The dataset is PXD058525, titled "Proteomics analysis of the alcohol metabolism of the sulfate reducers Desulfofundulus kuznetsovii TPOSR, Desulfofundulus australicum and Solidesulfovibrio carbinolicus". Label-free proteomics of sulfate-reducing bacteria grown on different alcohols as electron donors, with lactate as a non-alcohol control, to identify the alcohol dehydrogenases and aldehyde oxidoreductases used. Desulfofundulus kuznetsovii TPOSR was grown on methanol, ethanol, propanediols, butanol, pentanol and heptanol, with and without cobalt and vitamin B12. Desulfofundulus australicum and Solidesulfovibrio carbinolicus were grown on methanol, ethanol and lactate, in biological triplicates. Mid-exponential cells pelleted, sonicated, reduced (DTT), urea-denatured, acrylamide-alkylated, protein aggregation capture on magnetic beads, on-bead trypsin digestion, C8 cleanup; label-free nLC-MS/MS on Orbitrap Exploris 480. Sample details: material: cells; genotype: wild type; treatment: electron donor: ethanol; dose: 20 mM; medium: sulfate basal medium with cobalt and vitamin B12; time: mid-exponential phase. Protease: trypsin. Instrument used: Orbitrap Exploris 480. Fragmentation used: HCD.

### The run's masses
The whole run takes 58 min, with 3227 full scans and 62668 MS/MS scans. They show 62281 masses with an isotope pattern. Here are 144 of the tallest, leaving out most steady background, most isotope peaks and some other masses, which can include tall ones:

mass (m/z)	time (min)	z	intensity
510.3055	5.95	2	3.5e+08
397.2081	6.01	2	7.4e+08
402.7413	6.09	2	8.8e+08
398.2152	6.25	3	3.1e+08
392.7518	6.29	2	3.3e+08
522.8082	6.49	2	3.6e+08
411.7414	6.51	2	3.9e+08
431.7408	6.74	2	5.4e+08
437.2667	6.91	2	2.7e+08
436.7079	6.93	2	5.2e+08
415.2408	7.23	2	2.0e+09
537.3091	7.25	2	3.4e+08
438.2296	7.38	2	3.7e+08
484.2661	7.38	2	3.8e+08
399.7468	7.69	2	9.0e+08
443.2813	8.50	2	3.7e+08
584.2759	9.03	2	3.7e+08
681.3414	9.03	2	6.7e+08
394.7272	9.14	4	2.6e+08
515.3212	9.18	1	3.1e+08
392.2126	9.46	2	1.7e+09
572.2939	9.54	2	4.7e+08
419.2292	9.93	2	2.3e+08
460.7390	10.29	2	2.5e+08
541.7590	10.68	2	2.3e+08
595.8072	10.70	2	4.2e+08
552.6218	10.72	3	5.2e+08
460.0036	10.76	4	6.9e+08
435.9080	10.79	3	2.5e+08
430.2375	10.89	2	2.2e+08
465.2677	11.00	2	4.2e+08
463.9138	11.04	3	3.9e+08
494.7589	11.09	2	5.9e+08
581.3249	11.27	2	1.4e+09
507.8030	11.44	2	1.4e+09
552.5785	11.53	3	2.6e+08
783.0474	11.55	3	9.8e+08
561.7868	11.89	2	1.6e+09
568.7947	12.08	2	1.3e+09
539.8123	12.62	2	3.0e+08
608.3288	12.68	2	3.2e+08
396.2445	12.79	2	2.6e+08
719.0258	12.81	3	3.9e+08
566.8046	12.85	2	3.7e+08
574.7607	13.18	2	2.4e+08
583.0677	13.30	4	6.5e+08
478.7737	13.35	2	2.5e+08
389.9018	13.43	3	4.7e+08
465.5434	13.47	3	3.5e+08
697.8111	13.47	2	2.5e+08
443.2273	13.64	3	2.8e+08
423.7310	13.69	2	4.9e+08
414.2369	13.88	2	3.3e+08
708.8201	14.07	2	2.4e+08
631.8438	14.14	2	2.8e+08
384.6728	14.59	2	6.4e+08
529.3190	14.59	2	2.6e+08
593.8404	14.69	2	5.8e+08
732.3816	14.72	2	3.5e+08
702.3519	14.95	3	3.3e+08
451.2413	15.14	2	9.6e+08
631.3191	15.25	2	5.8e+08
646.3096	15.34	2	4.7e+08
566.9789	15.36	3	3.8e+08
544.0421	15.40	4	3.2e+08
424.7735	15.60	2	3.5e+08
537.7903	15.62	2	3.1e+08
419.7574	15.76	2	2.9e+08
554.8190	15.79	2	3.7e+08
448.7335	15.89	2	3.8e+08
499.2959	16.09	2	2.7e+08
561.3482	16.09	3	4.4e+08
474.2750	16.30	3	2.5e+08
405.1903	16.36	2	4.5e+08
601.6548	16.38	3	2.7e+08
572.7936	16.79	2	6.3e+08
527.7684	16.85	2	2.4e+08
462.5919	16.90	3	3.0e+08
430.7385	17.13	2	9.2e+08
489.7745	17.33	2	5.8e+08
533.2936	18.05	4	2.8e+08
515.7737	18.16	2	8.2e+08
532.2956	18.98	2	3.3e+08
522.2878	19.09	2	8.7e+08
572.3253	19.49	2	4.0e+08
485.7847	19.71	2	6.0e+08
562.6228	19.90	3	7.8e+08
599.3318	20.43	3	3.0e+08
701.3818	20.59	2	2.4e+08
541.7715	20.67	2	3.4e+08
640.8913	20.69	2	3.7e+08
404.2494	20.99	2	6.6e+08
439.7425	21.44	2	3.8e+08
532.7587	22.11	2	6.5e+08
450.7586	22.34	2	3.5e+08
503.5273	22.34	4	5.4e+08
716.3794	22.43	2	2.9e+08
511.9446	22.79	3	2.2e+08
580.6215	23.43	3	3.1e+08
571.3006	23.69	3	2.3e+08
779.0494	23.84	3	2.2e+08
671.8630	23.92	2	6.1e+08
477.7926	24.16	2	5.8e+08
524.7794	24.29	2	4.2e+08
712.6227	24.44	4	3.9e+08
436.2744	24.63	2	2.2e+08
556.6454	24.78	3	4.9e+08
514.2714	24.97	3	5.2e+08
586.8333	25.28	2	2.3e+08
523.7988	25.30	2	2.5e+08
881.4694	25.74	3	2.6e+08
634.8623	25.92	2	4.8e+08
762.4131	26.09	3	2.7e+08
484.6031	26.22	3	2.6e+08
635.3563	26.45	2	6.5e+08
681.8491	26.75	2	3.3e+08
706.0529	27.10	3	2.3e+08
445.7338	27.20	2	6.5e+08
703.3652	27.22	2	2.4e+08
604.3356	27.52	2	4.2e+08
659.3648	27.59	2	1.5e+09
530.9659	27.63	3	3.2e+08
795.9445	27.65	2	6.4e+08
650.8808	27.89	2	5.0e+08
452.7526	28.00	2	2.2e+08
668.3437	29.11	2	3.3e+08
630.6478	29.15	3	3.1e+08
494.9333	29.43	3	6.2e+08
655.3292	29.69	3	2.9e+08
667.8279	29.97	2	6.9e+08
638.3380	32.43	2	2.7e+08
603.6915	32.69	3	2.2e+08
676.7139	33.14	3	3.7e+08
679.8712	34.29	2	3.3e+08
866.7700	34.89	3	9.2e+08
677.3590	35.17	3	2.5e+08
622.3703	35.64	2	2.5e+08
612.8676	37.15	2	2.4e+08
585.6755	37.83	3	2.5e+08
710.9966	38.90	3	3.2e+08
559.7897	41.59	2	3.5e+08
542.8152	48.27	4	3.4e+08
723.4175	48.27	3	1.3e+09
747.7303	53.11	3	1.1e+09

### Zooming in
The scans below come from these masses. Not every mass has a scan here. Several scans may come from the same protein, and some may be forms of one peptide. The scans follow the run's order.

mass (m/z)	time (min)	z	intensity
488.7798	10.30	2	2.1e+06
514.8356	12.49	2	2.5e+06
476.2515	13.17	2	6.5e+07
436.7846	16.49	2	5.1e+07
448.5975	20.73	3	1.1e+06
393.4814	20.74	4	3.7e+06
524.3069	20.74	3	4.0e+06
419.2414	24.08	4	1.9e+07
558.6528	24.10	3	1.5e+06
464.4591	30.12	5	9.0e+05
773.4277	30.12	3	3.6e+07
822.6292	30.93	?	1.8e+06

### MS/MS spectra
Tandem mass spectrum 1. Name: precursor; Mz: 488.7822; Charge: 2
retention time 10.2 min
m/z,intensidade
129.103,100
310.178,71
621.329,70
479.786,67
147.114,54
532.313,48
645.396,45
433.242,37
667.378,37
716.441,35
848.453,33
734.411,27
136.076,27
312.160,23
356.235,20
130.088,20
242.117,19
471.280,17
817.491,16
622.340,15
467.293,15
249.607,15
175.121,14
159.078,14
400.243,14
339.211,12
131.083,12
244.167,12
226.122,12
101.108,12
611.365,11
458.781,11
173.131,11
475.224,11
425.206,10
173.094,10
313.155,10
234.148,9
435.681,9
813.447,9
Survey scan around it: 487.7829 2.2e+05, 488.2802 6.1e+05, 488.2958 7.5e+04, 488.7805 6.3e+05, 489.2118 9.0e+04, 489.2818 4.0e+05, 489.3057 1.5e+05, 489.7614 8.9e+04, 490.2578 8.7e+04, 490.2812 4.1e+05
Identified fragments: 147.114 -> y1, 310.178 -> y2, 425.206 -> y3, 621.329 -> y5, 734.411 -> y6, 848.453 -> y7, 356.235 -> b3, 667.378 -> b6, 129.103 -> y1-H2O, 130.088 -> y1-NH3, 226.122 -> b2-NH3, 101.108 -> a1, 312.160 -> int(PVD), 475.224 -> int(PVDY), 136.076 -> imm(Y)
Suggested sequence: KNLPVDYK
Conf.: confident, 99%
Protein: Small ribosomal subunit protein bS18 (rpsR, A0A4P6HMZ9, Solidesulfovibrio carbinolicus)

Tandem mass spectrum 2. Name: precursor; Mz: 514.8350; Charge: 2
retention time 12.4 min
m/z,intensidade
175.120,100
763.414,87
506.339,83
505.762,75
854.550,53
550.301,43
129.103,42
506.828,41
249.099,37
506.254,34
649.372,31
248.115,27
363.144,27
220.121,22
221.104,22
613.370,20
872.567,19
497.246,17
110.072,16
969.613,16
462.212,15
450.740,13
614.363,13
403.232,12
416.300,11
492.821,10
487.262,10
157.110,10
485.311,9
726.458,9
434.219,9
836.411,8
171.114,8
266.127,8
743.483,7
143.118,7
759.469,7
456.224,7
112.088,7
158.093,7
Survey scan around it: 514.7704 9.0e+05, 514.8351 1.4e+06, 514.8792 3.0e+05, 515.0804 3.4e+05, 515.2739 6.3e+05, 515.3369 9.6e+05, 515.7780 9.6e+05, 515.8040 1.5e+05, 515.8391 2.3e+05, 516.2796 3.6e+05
Identified fragments: 175.120 -> y1, 416.300 -> y3, 759.469 -> y6, 872.567 -> y7, 613.370 -> b5, 726.458 -> b6, 854.550 -> b7, 157.110 -> y1-H2O, 158.093 -> y1-NH3, 112.088 -> imm(R-NH3)
Suggested sequence: RLTLEIKR
Conf.: fairly confident, 85%
Protein: Small ribosomal subunit protein bS18 (rpsR, A0A4P6HMZ9, Solidesulfovibrio carbinolicus)

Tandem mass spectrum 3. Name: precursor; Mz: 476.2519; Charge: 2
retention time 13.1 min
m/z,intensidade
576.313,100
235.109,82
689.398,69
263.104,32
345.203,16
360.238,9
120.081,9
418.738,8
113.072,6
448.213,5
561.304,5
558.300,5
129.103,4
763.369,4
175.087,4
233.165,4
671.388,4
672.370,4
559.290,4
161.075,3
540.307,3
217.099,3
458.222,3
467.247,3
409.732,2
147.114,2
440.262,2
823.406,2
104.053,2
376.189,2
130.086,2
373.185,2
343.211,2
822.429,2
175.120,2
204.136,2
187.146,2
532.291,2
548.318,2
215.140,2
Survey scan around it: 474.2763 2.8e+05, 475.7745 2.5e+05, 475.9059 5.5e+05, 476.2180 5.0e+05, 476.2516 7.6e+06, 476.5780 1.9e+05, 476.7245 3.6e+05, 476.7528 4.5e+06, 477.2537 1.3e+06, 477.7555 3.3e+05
Identified fragments: 147.114 -> y1, 204.136 -> y2, 360.238 -> y3, 576.313 -> y5, 689.398 -> y6, 345.203 -> y6++, 418.738 -> y7++, 263.104 -> b2, 376.189 -> b3, 129.103 -> y1-H2O, 130.086 -> y1-NH3, 343.211 -> y3-NH3, 558.300 -> y5-H2O, 559.290 -> y5-NH3, 671.388 -> y6-H2O, 672.370 -> y6-NH3, 409.732 -> y7-H2O++, 235.109 -> a2, 467.247 -> precursor-H2O++, 187.146 -> int(IT-CO), 215.140 -> int(IT), 373.185 -> int(TDR), 120.081 -> imm(F)
Suggested sequence: DFITDRGK
Conf.: confident, 99%
Protein: Small ribosomal subunit protein bS18 (rpsR, A0A4P6HMZ9, Solidesulfovibrio carbinolicus)

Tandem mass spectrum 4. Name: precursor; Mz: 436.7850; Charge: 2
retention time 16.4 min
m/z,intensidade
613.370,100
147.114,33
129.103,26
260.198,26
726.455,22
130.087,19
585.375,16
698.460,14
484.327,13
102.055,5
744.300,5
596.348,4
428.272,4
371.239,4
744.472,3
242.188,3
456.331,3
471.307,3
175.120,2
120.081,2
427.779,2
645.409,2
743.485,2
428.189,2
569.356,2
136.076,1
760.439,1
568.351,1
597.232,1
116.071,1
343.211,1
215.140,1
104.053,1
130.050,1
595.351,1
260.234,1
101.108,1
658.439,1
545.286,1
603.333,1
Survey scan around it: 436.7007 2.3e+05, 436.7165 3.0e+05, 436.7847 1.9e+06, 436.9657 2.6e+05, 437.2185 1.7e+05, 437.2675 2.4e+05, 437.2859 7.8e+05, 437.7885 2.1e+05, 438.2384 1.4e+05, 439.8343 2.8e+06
Compared with scan 2, the neutral mass is about 156.10 Da lighter. Recurring here: that scan's b5 and b6. Moved by the same mass: that scan's y3 to 260.198 (y2 here).
Identified fragments: 147.114 -> y1, 260.198 -> y2, 371.239 -> b3, 484.327 -> b4, 613.370 -> b5, 726.455 -> b6, 129.103 -> y1-H2O, 130.087 -> y1-NH3, 242.188 -> y2-H2O, 596.348 -> b5-NH3, 456.331 -> a4, 585.375 -> a5, 698.460 -> a6, 427.779 -> precursor-H2O++, 428.272 -> precursor-NH3++, 215.140 -> int(LT), 101.108 -> imm(K), 102.055 -> imm(E)
Suggested sequence: RLTLEIK
Conf.: fairly confident, 90%
Protein: Small ribosomal subunit protein bS18 (rpsR, A0A4P6HMZ9, Solidesulfovibrio carbinolicus)

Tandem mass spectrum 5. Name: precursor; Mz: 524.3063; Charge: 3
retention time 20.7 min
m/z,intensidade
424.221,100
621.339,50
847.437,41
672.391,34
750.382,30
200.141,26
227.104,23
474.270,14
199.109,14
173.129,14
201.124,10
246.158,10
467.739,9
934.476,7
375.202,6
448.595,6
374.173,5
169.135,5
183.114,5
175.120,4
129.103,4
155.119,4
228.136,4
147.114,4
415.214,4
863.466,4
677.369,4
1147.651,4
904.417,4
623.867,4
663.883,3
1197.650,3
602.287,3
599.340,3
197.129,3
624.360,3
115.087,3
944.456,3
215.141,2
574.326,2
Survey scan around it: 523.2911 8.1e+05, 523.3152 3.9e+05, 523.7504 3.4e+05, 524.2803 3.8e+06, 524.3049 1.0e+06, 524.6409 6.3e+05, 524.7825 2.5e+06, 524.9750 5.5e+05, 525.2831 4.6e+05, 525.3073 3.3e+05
Identified fragments: 147.114 -> y1, 1147.651 -> y9, 574.326 -> y9++, 623.867 -> y10++, 672.391 -> y11++, 448.595 -> y11+++, 228.136 -> b2, 129.103 -> y1-H2O, 663.883 -> y11-NH3++, 200.141 -> a2
Suggested sequence: NLPVDYKRPDILK
Conf.: fairly confident, 90%
Protein: Small ribosomal subunit protein bS18 (rpsR, A0A4P6HMZ9, Solidesulfovibrio carbinolicus)
Likely co-fragmented peptide: LSPEFVEAR (2+, m/z 524.28): 175.120 -> y1, 201.124 -> b2, 246.158 -> y2, 375.202 -> y3, 474.270 -> y4, 621.339 -> y5, 750.382 -> y6, 847.437 -> y7

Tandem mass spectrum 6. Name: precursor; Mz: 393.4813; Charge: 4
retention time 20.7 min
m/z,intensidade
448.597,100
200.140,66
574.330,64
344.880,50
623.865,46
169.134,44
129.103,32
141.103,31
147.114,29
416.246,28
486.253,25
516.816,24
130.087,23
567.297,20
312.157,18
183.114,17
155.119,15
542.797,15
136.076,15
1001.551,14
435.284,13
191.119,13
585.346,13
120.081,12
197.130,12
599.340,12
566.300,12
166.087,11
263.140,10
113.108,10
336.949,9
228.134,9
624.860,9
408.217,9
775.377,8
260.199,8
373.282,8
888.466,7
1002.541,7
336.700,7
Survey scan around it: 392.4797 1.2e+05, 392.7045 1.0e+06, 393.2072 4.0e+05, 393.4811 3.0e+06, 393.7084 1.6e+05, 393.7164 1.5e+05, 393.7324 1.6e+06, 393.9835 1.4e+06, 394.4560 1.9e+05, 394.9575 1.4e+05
The same neutral mass as scan 5, at another charge and at about the same time. Shared peaks include that scan's b2, y1, y9++, y10++ and y11+++.
Identified fragments: 147.114 -> y1, 260.199 -> y2, 373.282 -> y3, 435.284 -> y7++, 516.816 -> y8++, 344.880 -> y8+++, 574.330 -> y9++, 623.865 -> y10++, 416.246 -> y10+++, 448.597 -> y11+++, 336.700 -> y11++++, 228.134 -> b2, 129.103 -> y1-H2O, 130.087 -> y1-NH3, 200.140 -> a2, 169.134 -> int(PV-CO), 197.130 -> int(PV), 312.157 -> int(PVD), 136.076 -> imm(Y), 336.949 -> y11++++ iso1
Suggested sequence: NLPVDYKRPDILK
Conf.: confident, 99%
Protein: Small ribosomal subunit protein bS18 (rpsR, A0A4P6HMZ9, Solidesulfovibrio carbinolicus)

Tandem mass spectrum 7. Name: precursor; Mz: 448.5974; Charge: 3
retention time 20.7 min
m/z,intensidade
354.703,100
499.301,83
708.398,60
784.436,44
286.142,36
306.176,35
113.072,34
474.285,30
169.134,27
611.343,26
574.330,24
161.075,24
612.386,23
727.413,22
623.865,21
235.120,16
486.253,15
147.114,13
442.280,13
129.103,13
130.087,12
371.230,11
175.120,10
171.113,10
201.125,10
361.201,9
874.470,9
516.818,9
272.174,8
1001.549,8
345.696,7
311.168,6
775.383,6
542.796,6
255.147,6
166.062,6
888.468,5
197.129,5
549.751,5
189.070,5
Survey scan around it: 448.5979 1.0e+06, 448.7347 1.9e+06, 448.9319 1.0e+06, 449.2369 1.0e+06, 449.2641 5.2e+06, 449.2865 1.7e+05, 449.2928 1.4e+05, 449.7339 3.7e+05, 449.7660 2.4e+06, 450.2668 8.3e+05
Relative to scan 6, the neutral mass is about 227.13 Da lighter. The two peak together, so the shorter may have broken off the longer in the ion source. The peaks in common include scan 6's y1, y8++, y9++ and y10++.
Identified fragments: 147.114 -> y1, 516.818 -> y8++, 574.330 -> y9++, 623.865 -> y10++, 197.129 -> b2, 486.253 -> b8++, 542.796 -> b9++, 129.103 -> y1-H2O, 130.087 -> y1-NH3, 169.134 -> a2
Suggested sequence: PVDYKRPDILK
Conf.: confident, 99%
Protein: Small ribosomal subunit protein bS18 (rpsR, A0A4P6HMZ9, Solidesulfovibrio carbinolicus)

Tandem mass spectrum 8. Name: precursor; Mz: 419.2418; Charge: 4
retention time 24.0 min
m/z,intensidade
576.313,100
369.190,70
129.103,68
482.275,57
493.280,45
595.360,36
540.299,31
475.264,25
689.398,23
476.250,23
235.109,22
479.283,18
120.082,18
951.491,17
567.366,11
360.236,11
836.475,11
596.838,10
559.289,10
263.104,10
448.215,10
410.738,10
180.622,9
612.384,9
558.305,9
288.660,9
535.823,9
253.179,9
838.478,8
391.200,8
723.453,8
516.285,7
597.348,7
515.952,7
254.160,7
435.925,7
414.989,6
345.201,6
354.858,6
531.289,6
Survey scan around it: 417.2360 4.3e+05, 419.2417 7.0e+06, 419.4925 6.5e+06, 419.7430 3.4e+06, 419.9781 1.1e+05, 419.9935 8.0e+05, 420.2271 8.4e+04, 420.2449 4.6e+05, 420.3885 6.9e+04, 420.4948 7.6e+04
Relative to scan 3, this peptide measures about 722.45 Da heavier. Recurring here: scan 3's y3, y5, y6 and y6++.
Identified fragments: 360.236 -> y3, 180.622 -> y3++, 475.264 -> y4, 576.313 -> y5, 288.660 -> y5++, 689.398 -> y6, 345.201 -> y6++, 836.475 -> y7, 951.491 -> y8, 476.250 -> y8++, 540.299 -> y9++, 596.838 -> y10++, 435.925 -> y11+++, 254.160 -> b2, 369.190 -> b3, 482.275 -> b4, 595.360 -> b5, 723.453 -> b6, 838.478 -> b7, 493.280 -> b8++, 129.103 -> y1-H2O, 558.305 -> y5-H2O, 559.289 -> y5-NH3, 531.289 -> y9-H2O++, 410.738 -> b7-H2O++, 567.366 -> a5, 414.989 -> precursor-NH3++++, 235.109 -> int(DF-CO), 263.104 -> int(DF), 391.200 -> int(KDF), 120.082 -> imm(F)
Suggested sequence: RPDILKDFITDRGK
Conf.: confident, 99%
Protein: Small ribosomal subunit protein bS18 (rpsR, A0A4P6HMZ9, Solidesulfovibrio carbinolicus)

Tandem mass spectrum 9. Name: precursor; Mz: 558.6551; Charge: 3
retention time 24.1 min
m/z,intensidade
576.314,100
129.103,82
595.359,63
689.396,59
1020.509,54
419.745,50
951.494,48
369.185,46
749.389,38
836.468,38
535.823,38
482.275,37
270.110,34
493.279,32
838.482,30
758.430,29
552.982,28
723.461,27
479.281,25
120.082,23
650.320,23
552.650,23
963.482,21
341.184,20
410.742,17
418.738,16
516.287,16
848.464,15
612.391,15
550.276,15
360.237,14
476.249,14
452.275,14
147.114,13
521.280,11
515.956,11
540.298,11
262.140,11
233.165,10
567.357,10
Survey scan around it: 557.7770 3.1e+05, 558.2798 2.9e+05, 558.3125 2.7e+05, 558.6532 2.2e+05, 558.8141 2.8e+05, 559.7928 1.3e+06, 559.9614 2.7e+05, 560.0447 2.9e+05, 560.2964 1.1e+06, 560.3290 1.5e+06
Same neutral mass as scan 8, at another charge and at about the same time. Shared peaks include that scan's b8++, y3, y5, y6, y7, y8, y8++ and y9++.
Identified fragments: 147.114 -> y1, 360.237 -> y3, 576.314 -> y5, 689.396 -> y6, 836.468 -> y7, 418.738 -> y7++, 951.494 -> y8, 476.249 -> y8++, 540.298 -> y9++, 369.185 -> b3, 482.275 -> b4, 595.359 -> b5, 723.461 -> b6, 838.482 -> b7, 419.745 -> b7++, 493.279 -> b8++, 129.103 -> y1-H2O, 410.742 -> b7-H2O++, 552.650 -> precursor-H2O+++, 552.982 -> precursor-NH3+++, 567.357 -> int(PDILK), 120.082 -> imm(F)
Suggested sequence: RPDILKDFITDRGK
Conf.: confident, 99%
Protein: Small ribosomal subunit protein bS18 (rpsR, A0A4P6HMZ9, Solidesulfovibrio carbinolicus)

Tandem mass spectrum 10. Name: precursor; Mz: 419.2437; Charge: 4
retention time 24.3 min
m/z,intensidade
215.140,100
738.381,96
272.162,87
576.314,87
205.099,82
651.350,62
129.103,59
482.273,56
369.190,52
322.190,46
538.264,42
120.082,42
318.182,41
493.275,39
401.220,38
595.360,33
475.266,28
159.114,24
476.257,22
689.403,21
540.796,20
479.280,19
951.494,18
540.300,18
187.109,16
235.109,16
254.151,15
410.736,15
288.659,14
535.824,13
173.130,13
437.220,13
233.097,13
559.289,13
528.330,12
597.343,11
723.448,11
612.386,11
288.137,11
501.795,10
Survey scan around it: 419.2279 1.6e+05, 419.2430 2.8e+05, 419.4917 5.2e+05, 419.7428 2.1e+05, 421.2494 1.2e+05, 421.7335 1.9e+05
The same neutral mass as scan 9, in a different charge state and at about the same time. Recurring here: scan 9's b5, b6, b8++, y5, y6, y8, y8++ and y9++.
Identified fragments: 475.266 -> y4, 576.314 -> y5, 288.659 -> y5++, 689.403 -> y6, 951.494 -> y8, 476.257 -> y8++, 540.300 -> y9++, 369.190 -> b3, 482.273 -> b4, 595.360 -> b5, 723.448 -> b6, 493.275 -> b8++, 129.103 -> y1-H2O, 187.109 -> y2-NH3, 559.289 -> y5-NH3, 410.736 -> b7-H2O++, 120.082 -> imm(F)
Suggested sequence: RPDILKDFITDRGK
Conf.: confident, 99%
Protein: Small ribosomal subunit protein bS18 (rpsR, A0A4P6HMZ9, Solidesulfovibrio carbinolicus)

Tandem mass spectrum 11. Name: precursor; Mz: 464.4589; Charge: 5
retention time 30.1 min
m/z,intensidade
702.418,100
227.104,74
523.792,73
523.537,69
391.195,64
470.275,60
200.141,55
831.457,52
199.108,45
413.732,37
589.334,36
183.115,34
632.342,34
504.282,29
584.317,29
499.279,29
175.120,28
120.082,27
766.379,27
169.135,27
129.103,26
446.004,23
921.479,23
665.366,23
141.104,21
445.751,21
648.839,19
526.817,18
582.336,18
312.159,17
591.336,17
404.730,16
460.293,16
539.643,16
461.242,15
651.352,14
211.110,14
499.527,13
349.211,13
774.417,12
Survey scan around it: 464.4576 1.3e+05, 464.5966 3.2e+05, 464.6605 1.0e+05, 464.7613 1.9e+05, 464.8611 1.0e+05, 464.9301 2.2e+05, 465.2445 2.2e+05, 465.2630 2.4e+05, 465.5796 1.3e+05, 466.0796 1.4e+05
Identified fragments: 175.120 -> y1, 391.195 -> y3, 504.282 -> y4, 651.352 -> y5, 766.379 -> y6, 539.643 -> y13+++, 632.342 -> y15+++, 665.366 -> y16+++, 211.110 -> b2-NH3, 200.141 -> a2, 312.159 -> int(PVD), 120.082 -> imm(F)
Suggested sequence: NLPVDYKRPDILKDFITDR
Conf.: fairly confident, 90%
Protein: Small ribosomal subunit protein bS18 (rpsR, A0A4P6HMZ9, Solidesulfovibrio carbinolicus)

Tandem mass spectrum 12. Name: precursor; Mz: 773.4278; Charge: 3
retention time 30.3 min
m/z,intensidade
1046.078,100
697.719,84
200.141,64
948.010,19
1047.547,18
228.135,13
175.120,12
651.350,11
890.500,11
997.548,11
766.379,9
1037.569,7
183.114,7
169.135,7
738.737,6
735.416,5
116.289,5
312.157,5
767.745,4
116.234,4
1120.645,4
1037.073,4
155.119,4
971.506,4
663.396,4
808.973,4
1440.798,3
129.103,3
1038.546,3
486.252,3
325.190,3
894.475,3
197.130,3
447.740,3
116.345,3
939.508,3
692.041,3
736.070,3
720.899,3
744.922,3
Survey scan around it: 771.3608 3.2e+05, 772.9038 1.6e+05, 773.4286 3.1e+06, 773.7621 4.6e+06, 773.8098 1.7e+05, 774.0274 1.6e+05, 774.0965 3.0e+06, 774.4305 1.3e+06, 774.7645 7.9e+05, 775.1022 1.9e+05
The same neutral mass as scan 11, in a different charge state and at about the same time. Recurring here: scan 11's y1, y5 and y6.
Identified fragments: 175.120 -> y1, 651.350 -> y5, 766.379 -> y6, 894.475 -> y7, 447.740 -> y7++, 1120.645 -> y9, 744.922 -> y12++, 808.973 -> y13++, 890.500 -> y14++, 948.010 -> y15++, 997.548 -> y16++, 1046.078 -> y17++, 697.719 -> y17+++, 735.416 -> y18+++, 228.135 -> b2, 325.190 -> b3, 939.508 -> y15-NH3++, 1037.073 -> y17-H2O++, 1037.569 -> y17-NH3++, 200.141 -> a2, 767.745 -> precursor-NH3+++, 169.135 -> int(PV-CO), 197.130 -> int(PV), 312.157 -> int(PVD)
Suggested sequence: NLPVDYKRPDILKDFITDR
Conf.: confident, 99%
Protein: Small ribosomal subunit protein bS18 (rpsR, A0A4P6HMZ9, Solidesulfovibrio carbinolicus)

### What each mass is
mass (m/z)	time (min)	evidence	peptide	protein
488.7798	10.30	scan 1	KNLPVDYK	rpsR
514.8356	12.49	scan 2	RLTLEIKR	rpsR
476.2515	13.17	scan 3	DFITDRGK	rpsR
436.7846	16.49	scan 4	RLTLEIK	rpsR
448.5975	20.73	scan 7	PVDYKRPDILK	rpsR
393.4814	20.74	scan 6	NLPVDYKRPDILK	rpsR
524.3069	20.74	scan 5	NLPVDYKRPDILK	rpsR
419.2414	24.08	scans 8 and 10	RPDILKDFITDRGK	rpsR
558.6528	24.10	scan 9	RPDILKDFITDRGK	rpsR
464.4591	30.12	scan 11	NLPVDYKRPDILKDFITDR	rpsR
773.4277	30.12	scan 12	NLPVDYKRPDILKDFITDR	rpsR
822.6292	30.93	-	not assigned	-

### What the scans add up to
- Scans 1, 2, 3, 4, 5, 6, 7, 8, 9, 10, 11 and 12: 8 peptides of Small ribosomal subunit protein bS18 (rpsR, A0A4P6HMZ9, Solidesulfovibrio carbinolicus). These scans cover residues 20-41 and 57-64 of its 85 residues.